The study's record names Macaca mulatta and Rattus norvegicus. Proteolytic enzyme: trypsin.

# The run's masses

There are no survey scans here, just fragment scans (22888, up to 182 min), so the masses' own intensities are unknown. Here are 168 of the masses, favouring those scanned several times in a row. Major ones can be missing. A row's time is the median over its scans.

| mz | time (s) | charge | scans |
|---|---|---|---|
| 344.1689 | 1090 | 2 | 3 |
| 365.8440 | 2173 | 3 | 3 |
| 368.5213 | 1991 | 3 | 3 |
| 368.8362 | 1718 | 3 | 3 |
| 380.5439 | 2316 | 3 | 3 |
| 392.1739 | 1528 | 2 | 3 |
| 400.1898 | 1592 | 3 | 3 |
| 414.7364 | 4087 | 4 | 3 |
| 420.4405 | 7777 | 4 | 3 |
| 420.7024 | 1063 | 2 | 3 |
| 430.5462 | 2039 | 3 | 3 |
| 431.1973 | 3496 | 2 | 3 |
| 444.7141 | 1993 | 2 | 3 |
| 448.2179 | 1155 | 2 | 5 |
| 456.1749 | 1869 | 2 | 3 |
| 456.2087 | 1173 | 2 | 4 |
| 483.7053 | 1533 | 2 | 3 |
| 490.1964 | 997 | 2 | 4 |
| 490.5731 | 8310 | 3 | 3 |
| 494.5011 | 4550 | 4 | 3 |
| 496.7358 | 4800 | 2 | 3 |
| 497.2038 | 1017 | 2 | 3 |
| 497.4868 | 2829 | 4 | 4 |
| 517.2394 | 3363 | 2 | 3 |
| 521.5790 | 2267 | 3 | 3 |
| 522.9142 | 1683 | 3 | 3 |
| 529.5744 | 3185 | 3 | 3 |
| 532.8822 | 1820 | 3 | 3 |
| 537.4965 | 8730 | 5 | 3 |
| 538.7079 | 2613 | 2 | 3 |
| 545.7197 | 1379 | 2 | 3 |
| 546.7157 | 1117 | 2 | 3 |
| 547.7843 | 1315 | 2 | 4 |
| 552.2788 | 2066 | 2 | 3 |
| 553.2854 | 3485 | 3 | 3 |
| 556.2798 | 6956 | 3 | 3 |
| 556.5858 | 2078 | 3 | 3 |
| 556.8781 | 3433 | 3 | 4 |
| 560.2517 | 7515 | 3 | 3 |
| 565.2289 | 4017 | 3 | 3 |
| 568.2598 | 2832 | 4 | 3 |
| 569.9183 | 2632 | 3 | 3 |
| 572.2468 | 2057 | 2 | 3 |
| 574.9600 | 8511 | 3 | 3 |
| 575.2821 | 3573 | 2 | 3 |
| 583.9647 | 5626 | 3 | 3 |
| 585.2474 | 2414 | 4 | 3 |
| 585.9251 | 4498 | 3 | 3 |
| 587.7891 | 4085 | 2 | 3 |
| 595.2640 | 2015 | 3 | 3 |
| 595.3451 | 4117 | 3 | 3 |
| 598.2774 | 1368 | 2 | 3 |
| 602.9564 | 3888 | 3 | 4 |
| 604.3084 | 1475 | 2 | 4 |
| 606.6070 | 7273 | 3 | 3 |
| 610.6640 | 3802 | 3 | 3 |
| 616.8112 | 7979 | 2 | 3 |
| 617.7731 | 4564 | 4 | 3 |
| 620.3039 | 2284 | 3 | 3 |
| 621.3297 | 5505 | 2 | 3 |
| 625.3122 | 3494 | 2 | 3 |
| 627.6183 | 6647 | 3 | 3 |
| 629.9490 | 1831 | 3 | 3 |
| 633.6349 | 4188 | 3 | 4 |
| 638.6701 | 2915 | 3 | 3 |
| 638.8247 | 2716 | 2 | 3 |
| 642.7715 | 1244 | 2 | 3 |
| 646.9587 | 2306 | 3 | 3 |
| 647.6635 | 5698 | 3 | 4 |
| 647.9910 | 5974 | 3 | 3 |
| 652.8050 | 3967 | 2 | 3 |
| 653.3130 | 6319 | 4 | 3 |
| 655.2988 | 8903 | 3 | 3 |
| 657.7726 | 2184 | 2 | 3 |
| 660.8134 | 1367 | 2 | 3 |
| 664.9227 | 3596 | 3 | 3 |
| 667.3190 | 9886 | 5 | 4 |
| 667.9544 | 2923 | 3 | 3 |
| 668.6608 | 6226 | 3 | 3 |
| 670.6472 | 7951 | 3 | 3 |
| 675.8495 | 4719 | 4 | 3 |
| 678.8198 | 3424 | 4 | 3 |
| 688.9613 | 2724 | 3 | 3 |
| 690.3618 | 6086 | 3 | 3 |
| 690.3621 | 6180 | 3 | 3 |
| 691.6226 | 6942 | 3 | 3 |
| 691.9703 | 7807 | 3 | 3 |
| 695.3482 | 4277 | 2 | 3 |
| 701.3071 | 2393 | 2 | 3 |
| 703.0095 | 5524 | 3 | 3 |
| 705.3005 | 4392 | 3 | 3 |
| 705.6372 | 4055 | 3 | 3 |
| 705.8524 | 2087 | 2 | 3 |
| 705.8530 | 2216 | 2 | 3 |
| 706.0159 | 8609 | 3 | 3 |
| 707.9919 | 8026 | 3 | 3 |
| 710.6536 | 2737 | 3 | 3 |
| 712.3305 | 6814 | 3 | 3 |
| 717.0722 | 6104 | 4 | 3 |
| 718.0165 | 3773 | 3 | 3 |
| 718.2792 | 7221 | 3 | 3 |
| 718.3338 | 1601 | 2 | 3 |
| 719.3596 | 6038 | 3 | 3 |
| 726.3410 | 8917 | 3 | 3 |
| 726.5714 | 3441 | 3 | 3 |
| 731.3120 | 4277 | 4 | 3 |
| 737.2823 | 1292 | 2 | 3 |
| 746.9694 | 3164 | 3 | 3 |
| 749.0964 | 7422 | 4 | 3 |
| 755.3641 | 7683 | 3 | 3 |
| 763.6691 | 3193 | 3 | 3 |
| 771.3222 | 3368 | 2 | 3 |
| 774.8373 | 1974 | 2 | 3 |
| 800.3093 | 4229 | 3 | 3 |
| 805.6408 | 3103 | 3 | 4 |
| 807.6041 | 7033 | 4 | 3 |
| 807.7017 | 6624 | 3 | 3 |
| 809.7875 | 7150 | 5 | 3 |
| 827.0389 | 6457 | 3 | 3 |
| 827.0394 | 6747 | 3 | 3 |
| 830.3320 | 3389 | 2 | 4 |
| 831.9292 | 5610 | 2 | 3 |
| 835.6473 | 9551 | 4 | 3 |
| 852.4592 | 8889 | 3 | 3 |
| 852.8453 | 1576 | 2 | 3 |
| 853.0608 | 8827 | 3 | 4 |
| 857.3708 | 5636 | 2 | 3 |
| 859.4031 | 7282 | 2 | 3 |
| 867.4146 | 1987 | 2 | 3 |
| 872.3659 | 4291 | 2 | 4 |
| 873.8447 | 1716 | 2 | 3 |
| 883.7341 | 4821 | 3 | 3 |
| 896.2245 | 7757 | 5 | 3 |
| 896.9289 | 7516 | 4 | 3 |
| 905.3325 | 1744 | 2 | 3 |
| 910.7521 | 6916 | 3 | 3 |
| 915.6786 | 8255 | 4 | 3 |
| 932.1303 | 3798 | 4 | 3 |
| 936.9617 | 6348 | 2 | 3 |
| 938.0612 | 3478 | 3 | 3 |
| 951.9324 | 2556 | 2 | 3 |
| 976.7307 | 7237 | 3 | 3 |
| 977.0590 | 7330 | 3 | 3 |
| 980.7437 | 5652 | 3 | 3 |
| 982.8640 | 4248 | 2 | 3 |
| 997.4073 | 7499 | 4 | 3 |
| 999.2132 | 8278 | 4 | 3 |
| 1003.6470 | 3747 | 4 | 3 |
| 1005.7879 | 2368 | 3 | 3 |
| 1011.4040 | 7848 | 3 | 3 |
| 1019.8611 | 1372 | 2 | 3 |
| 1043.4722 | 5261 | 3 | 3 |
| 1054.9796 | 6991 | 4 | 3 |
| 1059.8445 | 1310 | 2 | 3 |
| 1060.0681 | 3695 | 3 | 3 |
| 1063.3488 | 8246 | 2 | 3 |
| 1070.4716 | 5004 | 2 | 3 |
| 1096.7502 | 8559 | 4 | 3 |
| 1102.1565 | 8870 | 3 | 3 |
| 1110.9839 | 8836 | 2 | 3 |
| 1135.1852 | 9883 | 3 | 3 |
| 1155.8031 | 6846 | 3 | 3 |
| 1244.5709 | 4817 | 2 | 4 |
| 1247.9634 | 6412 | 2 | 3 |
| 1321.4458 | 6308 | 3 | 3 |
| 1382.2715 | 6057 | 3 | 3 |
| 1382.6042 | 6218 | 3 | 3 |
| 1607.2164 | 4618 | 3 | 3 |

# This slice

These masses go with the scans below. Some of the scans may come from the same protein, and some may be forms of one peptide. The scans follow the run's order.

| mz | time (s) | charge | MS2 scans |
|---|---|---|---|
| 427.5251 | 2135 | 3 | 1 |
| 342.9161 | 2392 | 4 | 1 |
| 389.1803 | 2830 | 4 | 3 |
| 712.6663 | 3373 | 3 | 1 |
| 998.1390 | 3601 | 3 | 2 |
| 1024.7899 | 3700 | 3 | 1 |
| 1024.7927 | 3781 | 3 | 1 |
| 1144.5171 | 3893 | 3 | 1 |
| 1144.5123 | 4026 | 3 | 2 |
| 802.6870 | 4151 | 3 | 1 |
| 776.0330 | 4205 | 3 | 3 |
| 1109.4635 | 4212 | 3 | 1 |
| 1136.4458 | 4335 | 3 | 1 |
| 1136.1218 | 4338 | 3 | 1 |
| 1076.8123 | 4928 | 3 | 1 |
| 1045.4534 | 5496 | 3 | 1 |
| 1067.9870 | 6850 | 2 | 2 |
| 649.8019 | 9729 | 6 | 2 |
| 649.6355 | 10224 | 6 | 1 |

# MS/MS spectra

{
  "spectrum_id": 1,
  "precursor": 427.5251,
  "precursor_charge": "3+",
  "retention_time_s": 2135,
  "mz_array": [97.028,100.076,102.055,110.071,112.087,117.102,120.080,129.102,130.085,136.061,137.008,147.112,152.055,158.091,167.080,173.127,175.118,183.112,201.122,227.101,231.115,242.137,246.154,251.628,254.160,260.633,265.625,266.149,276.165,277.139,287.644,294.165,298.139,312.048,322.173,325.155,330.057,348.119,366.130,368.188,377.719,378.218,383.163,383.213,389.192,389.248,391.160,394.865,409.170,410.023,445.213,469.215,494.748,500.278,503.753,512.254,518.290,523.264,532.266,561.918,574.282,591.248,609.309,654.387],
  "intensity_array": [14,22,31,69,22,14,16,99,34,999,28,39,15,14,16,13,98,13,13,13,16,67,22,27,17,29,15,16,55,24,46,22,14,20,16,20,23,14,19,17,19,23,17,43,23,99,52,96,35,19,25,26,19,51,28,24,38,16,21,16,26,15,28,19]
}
Suggested sequence: HRPGGS(ph)PEHAR 99%
Labelled peaks: y1 (175.118); prec-98(3+) (394.865); imm H (110.071); b6-98(2+) (287.644); y3 (383.213); imm E (102.055); y5 (609.309); b9-98(2+) (469.215); b6-98 (574.282); y9-98(2+) (445.213); b2-17 (277.139); y4 (512.254); b2 (294.165); imm R-17 (112.087); y2 (246.154); y10-98(2+) (523.264); y1-17 (158.091)

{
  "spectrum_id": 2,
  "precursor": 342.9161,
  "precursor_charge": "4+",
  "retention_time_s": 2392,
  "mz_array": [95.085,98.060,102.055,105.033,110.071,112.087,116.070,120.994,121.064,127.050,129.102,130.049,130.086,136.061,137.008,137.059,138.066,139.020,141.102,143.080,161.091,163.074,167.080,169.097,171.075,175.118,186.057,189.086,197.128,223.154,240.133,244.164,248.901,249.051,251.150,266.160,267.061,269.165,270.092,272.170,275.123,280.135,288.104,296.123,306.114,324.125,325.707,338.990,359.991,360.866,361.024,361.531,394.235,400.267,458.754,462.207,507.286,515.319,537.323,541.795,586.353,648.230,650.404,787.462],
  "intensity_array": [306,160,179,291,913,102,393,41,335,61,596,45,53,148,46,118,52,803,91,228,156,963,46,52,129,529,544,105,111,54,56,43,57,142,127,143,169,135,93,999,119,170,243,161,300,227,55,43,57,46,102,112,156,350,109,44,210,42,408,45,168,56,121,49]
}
Suggested sequence: STS(ph)PEHLHKPR 95%
Labelled peaks: y2 (272.170); imm H (110.071); y1 (175.118); y4 (537.323); y3 (400.267); y8(2+) (507.286); imm E (102.055); a2 (161.091); y6(2+) (394.235); y4(2+) (269.165); b2-18 (171.075); y5 (650.404); y7(2+) (458.754); b2 (189.086); imm R-17 (112.087); y5(2+) (325.707); y6 (787.462); y9-98(2+) (541.795)

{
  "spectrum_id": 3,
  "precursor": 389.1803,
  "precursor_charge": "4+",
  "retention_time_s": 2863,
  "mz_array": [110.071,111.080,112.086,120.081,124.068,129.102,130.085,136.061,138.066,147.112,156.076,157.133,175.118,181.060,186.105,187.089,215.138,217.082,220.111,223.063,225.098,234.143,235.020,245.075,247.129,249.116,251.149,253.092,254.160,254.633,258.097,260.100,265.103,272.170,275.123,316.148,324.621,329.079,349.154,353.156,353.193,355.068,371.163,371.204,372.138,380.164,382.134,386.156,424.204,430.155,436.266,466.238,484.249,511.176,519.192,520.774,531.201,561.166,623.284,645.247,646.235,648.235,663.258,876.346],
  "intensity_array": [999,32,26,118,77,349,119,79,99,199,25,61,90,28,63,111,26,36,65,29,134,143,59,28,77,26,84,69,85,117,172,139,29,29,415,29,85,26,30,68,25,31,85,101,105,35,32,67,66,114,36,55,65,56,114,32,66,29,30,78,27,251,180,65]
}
Suggested sequence: no reliable match

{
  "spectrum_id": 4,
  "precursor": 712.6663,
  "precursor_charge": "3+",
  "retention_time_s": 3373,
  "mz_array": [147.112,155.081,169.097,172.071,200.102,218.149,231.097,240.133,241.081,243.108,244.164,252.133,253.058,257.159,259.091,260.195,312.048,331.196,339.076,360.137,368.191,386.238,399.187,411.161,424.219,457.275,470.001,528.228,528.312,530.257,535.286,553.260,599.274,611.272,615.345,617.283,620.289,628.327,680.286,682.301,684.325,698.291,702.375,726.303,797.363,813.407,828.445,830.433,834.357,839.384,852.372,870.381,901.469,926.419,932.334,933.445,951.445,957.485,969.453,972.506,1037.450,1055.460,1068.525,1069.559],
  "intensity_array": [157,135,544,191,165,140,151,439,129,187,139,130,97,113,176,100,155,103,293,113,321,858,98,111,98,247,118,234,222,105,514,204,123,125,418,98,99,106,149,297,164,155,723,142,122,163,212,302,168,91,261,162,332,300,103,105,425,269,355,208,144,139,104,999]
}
Suggested sequence: AT(ph)PATEESTVPAAQSSAAPAAK 90%
Labelled peaks: y12 (1069.559); y4 (386.238); y8 (702.375); internal PA (169.097); y12(2+) (535.286); internal PAA (240.133); y7 (615.345); b10-98 (969.453); y10 (901.469); internal PAAQ (368.191); y9 (830.433); b7-98 (682.301); y5 (457.275); internal PATEE (528.228); y6 (528.312); y11 (972.506); b6-98 (553.260); internal EE (259.091); internal AQ (200.102); y9-17 (813.407); b9-98 (870.381); y1 (147.112); internal TE (231.097); y2 (218.149); b2-98 (155.081); b3-98 (252.133); internal EE-18 (241.081); internal TEE (360.137); internal PATE (399.187); b5-98 (424.219); b2 (253.058)

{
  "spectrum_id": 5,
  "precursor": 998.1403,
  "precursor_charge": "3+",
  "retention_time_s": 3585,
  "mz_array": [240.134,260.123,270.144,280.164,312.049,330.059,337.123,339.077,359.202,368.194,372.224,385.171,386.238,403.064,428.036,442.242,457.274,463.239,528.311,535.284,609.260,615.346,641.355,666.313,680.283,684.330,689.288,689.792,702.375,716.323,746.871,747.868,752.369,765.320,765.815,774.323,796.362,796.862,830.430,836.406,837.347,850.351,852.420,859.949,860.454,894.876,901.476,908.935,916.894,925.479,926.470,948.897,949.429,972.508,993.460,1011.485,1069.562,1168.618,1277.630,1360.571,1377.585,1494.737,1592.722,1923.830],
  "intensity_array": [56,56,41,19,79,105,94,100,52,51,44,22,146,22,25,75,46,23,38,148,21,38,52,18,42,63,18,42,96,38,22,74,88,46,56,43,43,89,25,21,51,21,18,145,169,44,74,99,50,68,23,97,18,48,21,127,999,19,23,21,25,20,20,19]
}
Against scan 4, the neutral mass is about 856.42 Da heavier. Shared peaks include that scan's y6, y7, y8, y9, y10, y11, y12 and y12(2+).
Suggested sequence: SATPATDGRAT(ph)PATEESTVPAAQSSAAPAAK 55% / SATPAT(ph)DGRATPATEESTVPAAQSSAAPAAK 10% / SATPATDGRATPATEES(ph)TVPAAQSSAAPAAK 10% / something unlisted 25%
Labelled peaks (top candidate): y12 (1069.562); y12(2+) (535.284); y4 (386.238); b11-98 (1011.485); y8 (702.375); y10 (901.476); b3 (260.123); internal PAA (240.134); internal PAAQ (368.194); y11 (972.508); y5 (457.274); b14(2+) (689.792); internal ATP (270.144); y7 (615.346); y6 (528.311); y9 (830.430); internal PATD (385.171); b14-18 (1360.571); y13 (1168.618); b19 (1923.830)

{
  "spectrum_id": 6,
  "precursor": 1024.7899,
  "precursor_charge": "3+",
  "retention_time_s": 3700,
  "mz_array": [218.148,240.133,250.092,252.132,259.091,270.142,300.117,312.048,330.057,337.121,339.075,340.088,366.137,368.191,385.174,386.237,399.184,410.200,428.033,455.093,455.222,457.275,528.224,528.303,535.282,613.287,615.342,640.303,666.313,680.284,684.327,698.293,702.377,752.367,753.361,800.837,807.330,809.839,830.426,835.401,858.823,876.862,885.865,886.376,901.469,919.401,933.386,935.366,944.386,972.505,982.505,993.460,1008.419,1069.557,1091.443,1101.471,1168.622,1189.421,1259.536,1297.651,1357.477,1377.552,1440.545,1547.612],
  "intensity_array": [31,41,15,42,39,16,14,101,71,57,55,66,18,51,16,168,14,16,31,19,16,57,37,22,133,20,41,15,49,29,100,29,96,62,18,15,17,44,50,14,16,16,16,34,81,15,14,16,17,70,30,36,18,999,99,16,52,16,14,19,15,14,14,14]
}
Relative to scan 4, this peptide measures about 936.37 Da heavier. Recurring here: that scan's y5, y7, y8, y9, y10, y11, y12 and y12(2+). Shifted by that mass: scan 4's b2 to 1189.421 (b11 here).
Suggested sequence: SAT(ph)PATDGRAT(ph)PATEESTVPAAQSSAAPAAK 55% / S(ph)ATPATDGRAT(ph)PATEESTVPAAQSSAAPAAK 35%
Labelled peaks (top candidate): y12 (1069.557); y4 (386.237); y12(2+) (535.282); b11-98 (1091.443); y8 (702.377); y10 (901.469); y11 (972.505); b3 (340.088); y5 (457.275); y13 (1168.622); internal PAAQ (368.191); y9 (830.426); b16-98(2+) (809.839); internal PAT-18 (252.132); internal PAA (240.133); y7 (615.342); internal EE (259.091); internal PATEE (528.224); y2 (218.148); internal PAT (270.142); internal PAAQS (455.222); b11 (1189.421); b5-98 (410.200); b16(2+) (858.823); internal PATE (399.184); b14-18 (1440.545); b13-98 (1259.536)

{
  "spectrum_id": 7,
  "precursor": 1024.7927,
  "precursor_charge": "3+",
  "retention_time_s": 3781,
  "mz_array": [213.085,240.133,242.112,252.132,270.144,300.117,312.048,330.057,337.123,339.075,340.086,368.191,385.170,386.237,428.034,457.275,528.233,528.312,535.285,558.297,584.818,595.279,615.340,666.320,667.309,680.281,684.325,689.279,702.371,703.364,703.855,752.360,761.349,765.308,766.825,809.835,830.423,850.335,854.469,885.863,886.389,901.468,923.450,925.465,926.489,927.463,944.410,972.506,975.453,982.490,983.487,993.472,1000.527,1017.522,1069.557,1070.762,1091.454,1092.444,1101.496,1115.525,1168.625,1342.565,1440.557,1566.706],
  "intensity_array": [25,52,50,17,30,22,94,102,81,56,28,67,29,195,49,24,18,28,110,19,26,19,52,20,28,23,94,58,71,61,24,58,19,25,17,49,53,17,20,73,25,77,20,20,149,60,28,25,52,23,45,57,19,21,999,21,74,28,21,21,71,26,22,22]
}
Suggested sequence: SAT(ph)PATDGRAT(ph)PATEESTVPAAQSSAAPAAK 40% / S(ph)ATPATDGRAT(ph)PATEESTVPAAQSSAAPAAK 35% / S(ph)ATPAT(ph)DGRATPATEESTVPAAQSSAAPAAK 5% / something unlisted 20%
Labelled peaks (top candidate): y12 (1069.557); y4 (386.237); y12(2+) (535.285); y10 (901.468); b11-98 (1091.454); y8 (702.371); y13 (1168.625); internal PAAQ (368.191); y9 (830.423); y7 (615.340); internal PAA (240.133); b3-98 (242.112); b16-98(2+) (809.835); internal PAT (270.144); internal PATD (385.170); b3 (340.086); y6 (528.312); y13(2+) (584.818); y11 (972.506); y5 (457.275); b14-18 (1440.557); internal PAT-18 (252.132)

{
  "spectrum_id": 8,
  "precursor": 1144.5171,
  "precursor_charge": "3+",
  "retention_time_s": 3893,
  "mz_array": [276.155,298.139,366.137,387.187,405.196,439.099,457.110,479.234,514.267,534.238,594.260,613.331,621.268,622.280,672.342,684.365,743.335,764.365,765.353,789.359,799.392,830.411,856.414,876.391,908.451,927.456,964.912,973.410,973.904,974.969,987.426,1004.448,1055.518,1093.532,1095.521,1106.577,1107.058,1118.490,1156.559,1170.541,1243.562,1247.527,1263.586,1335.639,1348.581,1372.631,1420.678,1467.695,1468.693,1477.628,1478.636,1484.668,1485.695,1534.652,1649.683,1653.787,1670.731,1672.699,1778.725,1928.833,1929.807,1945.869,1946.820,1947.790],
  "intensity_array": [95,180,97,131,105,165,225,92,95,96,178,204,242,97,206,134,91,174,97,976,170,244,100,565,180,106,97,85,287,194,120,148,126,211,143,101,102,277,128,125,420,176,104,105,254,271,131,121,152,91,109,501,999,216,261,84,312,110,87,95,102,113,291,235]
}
Suggested sequence: GKQAEVADQQTTDLPAEN(deam)GETENQSPASEEEK 95%
Labelled peaks: b14 (1485.695); y7 (789.359); y8 (876.391); y18 (1946.820); y18(2+) (973.904); y10 (1118.490); b13 (1372.631); y15 (1649.683); y12 (1348.581); y5 (621.268); y14 (1534.652); b6 (613.331); internal PAE (298.139); y11 (1247.527); b8 (799.392); b14-17 (1468.693); y9 (1004.448); b7 (684.365); y3-18 (387.187); b11 (1156.559); b10 (1055.518); b14-18 (1467.695); y9-17 (987.426); y13 isotope (1478.636); b9 (927.456); y3 (405.196); y18-17 (1929.807); y18-18(2+) (964.912); y4 (534.238); b5 (514.267); y2 (276.155); y13 (1477.628); y16 (1778.725); b16 (1653.787)

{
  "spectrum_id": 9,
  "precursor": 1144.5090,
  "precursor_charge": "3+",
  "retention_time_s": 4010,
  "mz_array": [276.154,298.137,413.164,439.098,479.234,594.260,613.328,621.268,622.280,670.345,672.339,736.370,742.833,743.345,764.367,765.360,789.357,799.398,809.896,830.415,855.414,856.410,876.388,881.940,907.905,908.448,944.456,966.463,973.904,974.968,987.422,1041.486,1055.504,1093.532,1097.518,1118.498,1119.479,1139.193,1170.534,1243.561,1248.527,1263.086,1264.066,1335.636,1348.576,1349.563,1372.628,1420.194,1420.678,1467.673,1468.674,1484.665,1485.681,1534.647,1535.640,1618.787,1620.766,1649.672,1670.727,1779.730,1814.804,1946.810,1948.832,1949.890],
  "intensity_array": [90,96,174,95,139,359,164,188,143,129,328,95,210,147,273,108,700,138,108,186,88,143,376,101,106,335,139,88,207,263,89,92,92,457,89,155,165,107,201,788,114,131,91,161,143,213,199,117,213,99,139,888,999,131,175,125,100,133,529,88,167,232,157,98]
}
Suggested sequence: GKQAEVADQQTTDLPAENGETEN(deam)QSPASEEEK 35% / GKQAEVADQQTTDLPAENGETENQ(deam)SPASEEEK 30% / GKQAEVADQQTTDLPAEN(deam)GETENQSPASEEEK 25% / something unlisted 10%
Labelled peaks (top candidate): y7 (789.357); y8 (876.388); y18 (1946.810); y12 (1349.563); y18(2+) (973.904); b13 (1372.628); y5 (621.268); y14 (1535.640); y10 (1119.479); b6 (613.328); b14-17 (1468.674); b8 (799.398); y15 (1649.672); y11 (1248.527); internal PAE (298.137); b10 (1055.504); y2 (276.154); y9-17 (987.422)

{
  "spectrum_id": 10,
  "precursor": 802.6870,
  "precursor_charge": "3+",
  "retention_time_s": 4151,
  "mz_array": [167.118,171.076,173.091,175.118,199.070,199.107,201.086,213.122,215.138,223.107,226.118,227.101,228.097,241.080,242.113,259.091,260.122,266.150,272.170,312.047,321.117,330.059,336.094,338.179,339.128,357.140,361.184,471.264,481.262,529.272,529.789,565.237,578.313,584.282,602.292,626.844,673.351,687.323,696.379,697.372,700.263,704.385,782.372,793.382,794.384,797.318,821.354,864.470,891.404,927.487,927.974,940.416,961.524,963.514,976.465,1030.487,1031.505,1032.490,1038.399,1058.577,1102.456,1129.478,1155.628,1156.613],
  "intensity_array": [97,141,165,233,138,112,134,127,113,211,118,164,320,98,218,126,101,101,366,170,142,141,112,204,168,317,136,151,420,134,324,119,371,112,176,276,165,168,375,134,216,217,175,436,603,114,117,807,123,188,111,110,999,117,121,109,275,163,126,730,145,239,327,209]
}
Suggested sequence: (ac)-SSGT(ph)PPPS(ph)PSGPPPPPAPQPQAR 45% / (ac)-SS(ph)GTPPPS(ph)PSGPPPPPAPQPQAR 15% / (ac)-S(ph)SGTPPPS(ph)PSGPPPPPAPQPQAR 15% / (ac)-SSGT(ph)PPPSPS(ph)GPPPPPAPQPQAR 10% / something unlisted 15%
Labelled peaks (top candidate): y9 (961.524); y8 (864.470); y10 (1058.577); y9(2+) (481.262); y6 (696.379); y11(2+) (578.313); y11 (1155.628); y10(2+) (529.789); b4-98 (357.140); y12(2+) (626.844); y1 (175.118); internal PSG (242.113); y19-98(2+) (927.487); y4 (471.264); b2-18 (199.070); y19(2+) (976.465); internal PQ (226.118); internal GT(ph)P (336.094); internal PPA (266.150)

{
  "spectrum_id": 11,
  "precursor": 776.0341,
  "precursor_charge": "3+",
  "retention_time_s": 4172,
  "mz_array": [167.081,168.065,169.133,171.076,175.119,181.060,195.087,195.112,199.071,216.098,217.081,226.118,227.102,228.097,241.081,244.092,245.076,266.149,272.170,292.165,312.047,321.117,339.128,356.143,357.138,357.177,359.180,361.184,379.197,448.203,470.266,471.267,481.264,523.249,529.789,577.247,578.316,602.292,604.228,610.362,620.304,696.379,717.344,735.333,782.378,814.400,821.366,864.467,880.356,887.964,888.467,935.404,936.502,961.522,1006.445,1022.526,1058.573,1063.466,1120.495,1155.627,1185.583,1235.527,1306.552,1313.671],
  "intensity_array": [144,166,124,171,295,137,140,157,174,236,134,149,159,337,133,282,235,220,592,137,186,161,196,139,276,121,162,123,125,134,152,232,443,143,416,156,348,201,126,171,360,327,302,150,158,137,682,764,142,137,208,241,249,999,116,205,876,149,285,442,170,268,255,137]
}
Suggested sequence: (ac)-SSGT(ph)PPPSPSGPPPPPAPQPQAR 65% / (ac)-S(ph)SGTPPPSPSGPPPPPAPQPQAR 15% / (ac)-SS(ph)GTPPPSPSGPPPPPAPQPQAR 10% / (ac)-SSGTPPPS(ph)PSGPPPPPAPQPQAR 5%
Labelled peaks (top candidate): y9 (961.522); y10 (1058.573); y8 (864.467); y9(2+) (481.264); y11 (1155.627); y10(2+) (529.789); y11(2+) (578.316); y6 (696.379); y1 (175.119); b4-98 (357.138); y4 (471.267); internal PPA (266.149); y18(2+) isotope (888.467); b2-18 (199.071); b8-98 (735.333); internal PPSPSG (523.249); internal PPP (292.165); y18(2+) (887.964); b2 (217.081); internal PPPS (379.197)

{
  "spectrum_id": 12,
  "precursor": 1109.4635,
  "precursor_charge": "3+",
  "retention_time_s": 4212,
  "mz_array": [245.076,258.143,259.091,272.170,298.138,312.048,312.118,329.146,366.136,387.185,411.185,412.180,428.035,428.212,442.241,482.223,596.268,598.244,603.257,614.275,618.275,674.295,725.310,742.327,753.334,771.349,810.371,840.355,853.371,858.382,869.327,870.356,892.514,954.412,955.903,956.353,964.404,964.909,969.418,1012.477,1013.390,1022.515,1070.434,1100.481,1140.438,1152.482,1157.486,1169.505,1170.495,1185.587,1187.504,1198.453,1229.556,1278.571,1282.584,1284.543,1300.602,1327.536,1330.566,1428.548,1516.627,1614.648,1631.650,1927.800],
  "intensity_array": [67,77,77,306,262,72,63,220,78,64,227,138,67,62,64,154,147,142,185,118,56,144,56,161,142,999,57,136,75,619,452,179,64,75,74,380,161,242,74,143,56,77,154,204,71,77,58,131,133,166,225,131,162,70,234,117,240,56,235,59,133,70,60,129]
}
Suggested sequence: QAEVADQQTTDLPAENGETENQSPAS(ph)EEEK picked at isotope +1 75% / QAEVADQQTTDLPAEN(deam)GETENQSPAS(ph)EEEK 10%
Labelled peaks (top candidate): y7-98 (771.349); y8-98 (858.382); y7 (869.327); y8 (956.353); internal PAE (298.138); y18-98(2+) isotope (964.909); b12 (1300.602); y12-98 (1330.566); b12-18 (1282.584); b4-17 (411.185); b11 (1187.504); b3 (329.146); y10-98 (1100.481); y5-98 (603.257); b7 (742.327); y18-98(2+) (964.404); b5-17 (482.223); b6-18 (596.268); y6-98 (674.295); internal PAENGE (598.244); internal PAEN (412.180); b11-17 (1170.495); y14-98 (1516.627); b11-18 (1169.505); y10 (1198.453); y18-98 (1927.800); b6 (614.275); y2-18 (258.143); internal EE (259.091); b8-17 (853.371); b9-17 (954.412); y14 (1614.648); y3-18 (387.185); b3-17 (312.118); b4 (428.212); y12 (1428.548); y18(2+) (1013.390); b7-17 (725.310)

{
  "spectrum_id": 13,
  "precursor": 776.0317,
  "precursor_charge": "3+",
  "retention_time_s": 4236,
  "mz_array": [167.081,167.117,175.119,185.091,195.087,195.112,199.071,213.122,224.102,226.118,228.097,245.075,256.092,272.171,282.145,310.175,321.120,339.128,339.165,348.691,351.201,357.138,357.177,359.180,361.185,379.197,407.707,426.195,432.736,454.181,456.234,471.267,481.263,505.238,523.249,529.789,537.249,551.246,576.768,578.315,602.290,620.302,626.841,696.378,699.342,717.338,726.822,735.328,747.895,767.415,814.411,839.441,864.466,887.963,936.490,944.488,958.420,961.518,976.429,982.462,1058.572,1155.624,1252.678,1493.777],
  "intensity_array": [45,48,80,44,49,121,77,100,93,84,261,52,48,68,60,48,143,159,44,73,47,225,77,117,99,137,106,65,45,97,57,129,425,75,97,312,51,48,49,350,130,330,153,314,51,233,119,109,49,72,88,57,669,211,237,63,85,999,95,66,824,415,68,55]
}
Suggested sequence: (ac)-S(ph)SGTPPPSPSGPPPPPAPQPQAR 50% / (ac)-SS(ph)GTPPPSPSGPPPPPAPQPQAR 25% / (ac)-SSGT(ph)PPPSPSGPPPPPAPQPQAR 20%
Labelled peaks (top candidate): y9 (961.518); y10 (1058.572); y8 (864.466); y9(2+) (481.263); y11 (1155.624); y11(2+) (578.315); y6 (696.378); y10(2+) (529.789); y19(2+) (936.490); b4-98 (357.138); y18(2+) (887.963); y12(2+) (626.841); internal PPPS (379.197); y4 (471.267); internal PP (195.112); b8-98 (735.328); internal PPSPSG (523.249); b11-98 (976.429); internal PQ (226.118); y1 (175.119); b2-98 (199.071); y6(2+) (348.691); y7 (767.415); y12 (1252.678); internal PSPSG (426.195); y9-17 (944.488); internal PPS (282.145); y17(2+) (839.441); y15 (1493.777); b6-98 (551.246); internal PP-28 (167.117); b3-98 (256.092); internal PS-18 (167.081); y8(2+) (432.736); internal PSGP (339.165); internal PS (185.091)

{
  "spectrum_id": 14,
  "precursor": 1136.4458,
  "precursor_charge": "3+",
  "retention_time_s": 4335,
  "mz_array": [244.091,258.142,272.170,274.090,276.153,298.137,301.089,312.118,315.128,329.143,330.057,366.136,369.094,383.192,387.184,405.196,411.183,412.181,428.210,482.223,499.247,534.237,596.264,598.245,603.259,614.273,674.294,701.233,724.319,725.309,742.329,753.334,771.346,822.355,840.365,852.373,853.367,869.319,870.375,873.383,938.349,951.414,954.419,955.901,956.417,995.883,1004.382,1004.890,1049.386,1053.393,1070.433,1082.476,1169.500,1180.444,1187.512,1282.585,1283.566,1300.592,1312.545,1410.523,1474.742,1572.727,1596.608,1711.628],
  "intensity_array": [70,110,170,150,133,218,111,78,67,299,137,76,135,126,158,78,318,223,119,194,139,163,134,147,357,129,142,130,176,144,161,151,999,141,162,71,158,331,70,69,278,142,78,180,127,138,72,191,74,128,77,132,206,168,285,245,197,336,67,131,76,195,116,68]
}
Suggested sequence: QAEVADQQTTDLPAENGETENQS(ph)PAS(ph)EEEK picked at isotope +2 95%
Labelled peaks: y7-98 (771.346); y5-98 (603.259); b12 (1300.592); y7 (869.319); b4-17 (411.183); b3 (329.143); b11 (1187.512); y8-98 (938.349); b12-18 (1282.585); internal PAEN (412.181); internal PAE (298.137); b11-18 (1169.500); b12-17 (1283.566); b5-17 (482.223); y18-98(2+) isotope (1004.890); b7-18 (724.319); y10-98 (1180.444); y4 (534.237); b7 (742.329); y3-18 (387.184); b8-17 (853.367); internal PAENGE (598.245); b7-17 (725.309); y6-98 (674.294); b5 (499.247); b6-18 (596.264); y2 (276.153); y12-98 (1410.523); y5 (701.233); b6 (614.273); b4 (428.210); y14-98 (1596.608); y2-18 (258.142); y3 (405.196); b9-17 (954.419); b3-17 (312.118); y18-98(2+) (1004.382); b8-18 (852.373); internal DQ (244.091); internal ADQ (315.128)

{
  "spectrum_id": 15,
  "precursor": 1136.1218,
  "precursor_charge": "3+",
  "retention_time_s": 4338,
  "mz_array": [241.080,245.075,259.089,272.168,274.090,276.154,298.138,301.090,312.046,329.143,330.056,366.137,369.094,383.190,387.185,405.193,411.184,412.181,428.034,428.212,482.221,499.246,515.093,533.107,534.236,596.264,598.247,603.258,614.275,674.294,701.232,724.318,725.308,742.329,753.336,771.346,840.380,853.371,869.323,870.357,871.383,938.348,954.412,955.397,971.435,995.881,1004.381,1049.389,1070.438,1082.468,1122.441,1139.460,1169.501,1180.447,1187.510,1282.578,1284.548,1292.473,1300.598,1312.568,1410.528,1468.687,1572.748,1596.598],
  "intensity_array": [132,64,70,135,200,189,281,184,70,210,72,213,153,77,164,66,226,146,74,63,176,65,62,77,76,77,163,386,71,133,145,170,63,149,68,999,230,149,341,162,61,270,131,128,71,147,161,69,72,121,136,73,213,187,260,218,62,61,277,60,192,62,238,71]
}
Suggested sequence: QAEVADQQTTDLPAENGETENQS(ph)PAS(ph)EEEK picked at isotope +1 99%
Labelled peaks: y7-98 (771.346); y5-98 (603.258); y7 (869.323); internal PAE (298.138); b12 (1300.598); y8-98 (938.348); b11 (1187.510); b4-17 (411.184); b12-18 (1282.578); b11-18 (1169.501); b3 (329.143); y12-98 (1410.528); y2 (276.154); y10-98 (1180.447); b5-17 (482.221); b7-18 (724.318); y3-18 (387.185); internal PAENGE (598.247); y18-98(2+) (1004.381); b7 (742.329); b8-17 (853.371); internal PAEN (412.181); y5 (701.232); y6-98 (674.294); internal EE-18 (241.080); b9-17 (954.412); b6-18 (596.264); y4 (534.236); y14-98 (1596.598); b6 (614.275); b9 (971.435); internal EE (259.089); y3 (405.193); b5 (499.246); b4 (428.212); b7-17 (725.308); b14 (1468.687)

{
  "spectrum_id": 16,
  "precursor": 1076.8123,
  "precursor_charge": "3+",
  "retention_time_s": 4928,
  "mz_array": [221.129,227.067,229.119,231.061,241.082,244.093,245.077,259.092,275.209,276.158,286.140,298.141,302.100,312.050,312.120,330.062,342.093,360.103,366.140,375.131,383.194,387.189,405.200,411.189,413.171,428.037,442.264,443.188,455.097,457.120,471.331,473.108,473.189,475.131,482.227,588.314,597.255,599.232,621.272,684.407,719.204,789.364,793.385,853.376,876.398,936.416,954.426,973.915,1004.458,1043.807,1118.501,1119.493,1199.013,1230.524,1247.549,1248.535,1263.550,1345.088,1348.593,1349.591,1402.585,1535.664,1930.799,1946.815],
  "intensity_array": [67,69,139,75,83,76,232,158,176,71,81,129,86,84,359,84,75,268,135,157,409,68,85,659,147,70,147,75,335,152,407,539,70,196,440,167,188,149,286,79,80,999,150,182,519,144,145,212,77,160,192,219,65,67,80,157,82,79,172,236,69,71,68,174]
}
Against scan 8, this peptide measures about 203.11 Da lighter. The peaks in common include scan 8's y3, y5, y7, y8, y9, y10, y11 and y12.
Suggested sequence: (pyro)-QAEVADQQTTDLPAENGETENQSPASEEEK 90%
Labelled peaks: y7 (789.364); b4 (411.189); y8 (876.398); b5 (482.227); a4 (383.194); b3 (312.120); y5 (621.272); y12 isotope (1349.591); y10 (1118.501); b6 (597.255); b8 (853.376); y12 (1348.593); internal EE (259.092); b9 (954.426); b9-18 (936.416); internal EV (229.119); internal PAE (298.141); y3 (405.200); internal EE-18 (241.082); internal VAD (286.140); y11 (1247.549); y9 (1004.458); internal DQ (244.093); internal ADQQ (443.188); y2 (276.158); y3-18 (387.189); y11-17 (1230.524)

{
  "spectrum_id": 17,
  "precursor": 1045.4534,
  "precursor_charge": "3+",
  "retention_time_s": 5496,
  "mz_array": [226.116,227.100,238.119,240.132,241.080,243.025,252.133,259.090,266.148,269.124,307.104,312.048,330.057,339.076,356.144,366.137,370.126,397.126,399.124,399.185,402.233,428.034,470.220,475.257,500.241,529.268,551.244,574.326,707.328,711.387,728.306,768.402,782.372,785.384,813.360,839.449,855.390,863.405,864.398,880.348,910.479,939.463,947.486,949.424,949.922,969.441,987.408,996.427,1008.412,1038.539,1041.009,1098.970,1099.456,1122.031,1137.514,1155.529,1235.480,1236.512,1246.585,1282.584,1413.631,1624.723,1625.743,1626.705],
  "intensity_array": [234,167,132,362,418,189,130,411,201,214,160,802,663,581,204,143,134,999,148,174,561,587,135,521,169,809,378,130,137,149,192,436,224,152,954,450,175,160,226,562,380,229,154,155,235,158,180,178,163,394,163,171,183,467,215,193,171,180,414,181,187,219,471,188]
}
Suggested sequence: ST(ph)PTAEAEEAGIGDTPNMEDQAAGHVTQAR 45% / S(ph)TPTAEAEEAGIGDTPNMEDQAAGHVTQAR 25% / STPT(ph)AEAEEAGIGDTPNMEDQAAGHVTQAR 20% / something unlisted 10%
Labelled peaks (top candidate): y4 (475.257); y8 (839.449); y7 (768.402); y10 (1038.539); y9 (910.479); y18(2+) isotope (949.922); y15 (1624.723); y13 (1413.631); y12 (1282.584); y16(2+) (863.405); y18(2+) (949.424); y6 (711.387); y13(2+) (707.328); y5 (574.326)

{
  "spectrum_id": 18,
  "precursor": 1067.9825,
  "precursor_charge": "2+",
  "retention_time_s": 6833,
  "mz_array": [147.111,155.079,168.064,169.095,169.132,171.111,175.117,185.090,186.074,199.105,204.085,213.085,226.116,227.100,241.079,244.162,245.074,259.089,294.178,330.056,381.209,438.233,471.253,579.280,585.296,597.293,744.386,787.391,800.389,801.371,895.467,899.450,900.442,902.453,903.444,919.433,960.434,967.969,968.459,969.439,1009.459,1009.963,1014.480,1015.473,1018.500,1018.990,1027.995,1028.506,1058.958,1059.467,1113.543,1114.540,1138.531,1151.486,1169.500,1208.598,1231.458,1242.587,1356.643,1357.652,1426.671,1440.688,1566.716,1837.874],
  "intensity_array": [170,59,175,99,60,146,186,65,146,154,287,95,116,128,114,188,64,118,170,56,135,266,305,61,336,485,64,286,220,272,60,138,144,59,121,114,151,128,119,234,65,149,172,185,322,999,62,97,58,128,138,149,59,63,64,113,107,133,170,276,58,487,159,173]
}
Suggested sequence: unassigned

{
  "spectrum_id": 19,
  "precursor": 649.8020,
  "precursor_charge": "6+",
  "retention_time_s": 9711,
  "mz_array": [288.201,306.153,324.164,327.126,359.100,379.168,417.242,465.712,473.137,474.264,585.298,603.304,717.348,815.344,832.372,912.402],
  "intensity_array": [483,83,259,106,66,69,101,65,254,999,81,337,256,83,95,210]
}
Suggested sequence: VHSPGHPHAHLPEHSGHELGHGHQEFDPDNEGELR picked at isotope +1 55% / something unlisted 45%
Labelled peaks: y4 (474.264); y2 (288.201); y5 (603.304); b3 (324.164); y6 (717.348); y8-17 (912.402); internal PDN (327.126); y3 (417.242); y7 (832.372); y7-17 (815.344); b3-18 (306.153); y5-18 (585.298); internal HSPG (379.168)

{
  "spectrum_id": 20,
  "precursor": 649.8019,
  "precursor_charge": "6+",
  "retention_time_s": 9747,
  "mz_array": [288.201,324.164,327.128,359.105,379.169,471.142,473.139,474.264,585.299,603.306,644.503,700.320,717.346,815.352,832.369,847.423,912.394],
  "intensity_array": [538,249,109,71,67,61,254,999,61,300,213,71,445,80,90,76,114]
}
Suggested sequence: VHSPGHPHAHLPEHSGHELGHGHQEFDPDNEGELR picked at isotope +1 55% / something unlisted 45%
Labelled peaks: y4 (474.264); y2 (288.201); y6 (717.346); y5 (603.306); b3 (324.164); y8-17 (912.394); internal PDN (327.128); y7 (832.369); y7-17 (815.352); y6-17 (700.320); internal HSPG (379.169); y5-18 (585.299)

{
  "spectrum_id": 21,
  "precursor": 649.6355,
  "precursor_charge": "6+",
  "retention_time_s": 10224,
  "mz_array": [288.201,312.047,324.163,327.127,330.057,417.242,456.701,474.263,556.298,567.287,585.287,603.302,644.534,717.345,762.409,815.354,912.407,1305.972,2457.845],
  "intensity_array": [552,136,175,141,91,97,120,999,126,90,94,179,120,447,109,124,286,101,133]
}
Suggested sequence: VHSPGHPHAHLPEHSGHELGHGHQEFDPDNEGELR 60% / something unlisted 40%
Labelled peaks: y4 (474.263); y2 (288.201); y6 (717.345); y5 (603.302); b3 (324.163); internal PDN (327.127); internal PHAHL (556.298); y8-17(2+) (456.701); y3 (417.242)

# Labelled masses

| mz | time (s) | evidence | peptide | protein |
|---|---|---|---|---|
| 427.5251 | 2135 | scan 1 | HRPGGS(ph)PEHAR | Ccdc85a |
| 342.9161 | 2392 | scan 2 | STS(ph)PEHLHKPR | Ccdc85a |
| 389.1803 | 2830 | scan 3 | unlabelled | - |
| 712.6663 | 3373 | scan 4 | AT(ph)PATEESTVPAAQSSAAPAAK | Camkv |
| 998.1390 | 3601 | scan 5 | SATPATDGRAT(ph)PATEESTVPAAQSSAAPAAK (uncertain) | Camkv, if the peptide is right |
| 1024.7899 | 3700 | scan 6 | SAT(ph)PATDGRAT(ph)PATEESTVPAAQSSAAPAAK (site uncertain) | Camkv |
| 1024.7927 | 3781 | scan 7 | SAT(ph)PATDGRAT(ph)PATEESTVPAAQSSAAPAAK (only a guess) | Camkv, if the peptide is right |
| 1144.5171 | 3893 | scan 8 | GKQAEVADQQTTDLPAEN(deam)GETENQSPASEEEK | Hmgn1 |
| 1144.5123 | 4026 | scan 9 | GKQAEVADQQTTDLPAENGETEN(deam)QSPASEEEK (site uncertain) | Hmgn1 |
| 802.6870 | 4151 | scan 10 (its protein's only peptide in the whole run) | (ac)-SSGT(ph)PPPS(ph)PSGPPPPPAPQPQAR (only a guess) | Wfs1, if the peptide is right (rests on one peptide) |
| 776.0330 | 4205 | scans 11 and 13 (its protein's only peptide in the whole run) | (ac)-SSGT(ph)PPPSPSGPPPPPAPQPQAR (site uncertain) | Wfs1 (rests on one peptide) |
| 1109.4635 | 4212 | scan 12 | QAEVADQQTTDLPAENGETENQSPAS(ph)EEEK picked at isotope +1 (uncertain) | Hmgn1 |
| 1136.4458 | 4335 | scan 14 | QAEVADQQTTDLPAENGETENQS(ph)PAS(ph)EEEK picked at isotope +2 | Hmgn1 |
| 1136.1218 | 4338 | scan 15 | QAEVADQQTTDLPAENGETENQS(ph)PAS(ph)EEEK picked at isotope +1 | Hmgn1 |
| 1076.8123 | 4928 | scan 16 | (pyro)-QAEVADQQTTDLPAENGETENQSPASEEEK | Hmgn1 |
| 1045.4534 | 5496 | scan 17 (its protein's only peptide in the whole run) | ST(ph)PTAEAEEAGIGDTPNMEDQAAGHVTQAR (site uncertain) | Mapt (rests on one peptide) |
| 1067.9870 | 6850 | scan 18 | unlabelled | - |
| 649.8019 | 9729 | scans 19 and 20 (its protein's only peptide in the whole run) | VHSPGHPHAHLPEHSGHELGHGHQEFDPDNEGELR picked at isotope +1 (uncertain) | Slc39a10, if the peptide is right (rests on one peptide) |
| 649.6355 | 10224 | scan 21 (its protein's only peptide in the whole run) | VHSPGHPHAHLPEHSGHELGHGHQEFDPDNEGELR (uncertain) | Slc39a10, if the peptide is right (rests on one peptide) |

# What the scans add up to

- Scans 1 and 2: 2 peptides of Coiled-coil domain containing 85A (Ccdc85a, A0ABK0LS67, Rattus norvegicus). These scans cover residues 248-258 and 315-325 of its 578 residues.
- Scans 4 and 6: 2 peptides of CaM kinase-like vesicle-associated protein (Camkv, Q63092, Rattus norvegicus). These scans cover residues 428-458 of its 504 residues. Scans 5 and 7 may belong here too.
- Scans 8, 9, 12, 14, 15 and 16: 2 peptides of High-mobility group nucleosome binding domain 1 (Hmgn1, Q5U1W8, Rattus norvegicus). These scans cover residues 60-91 of its 96 residues.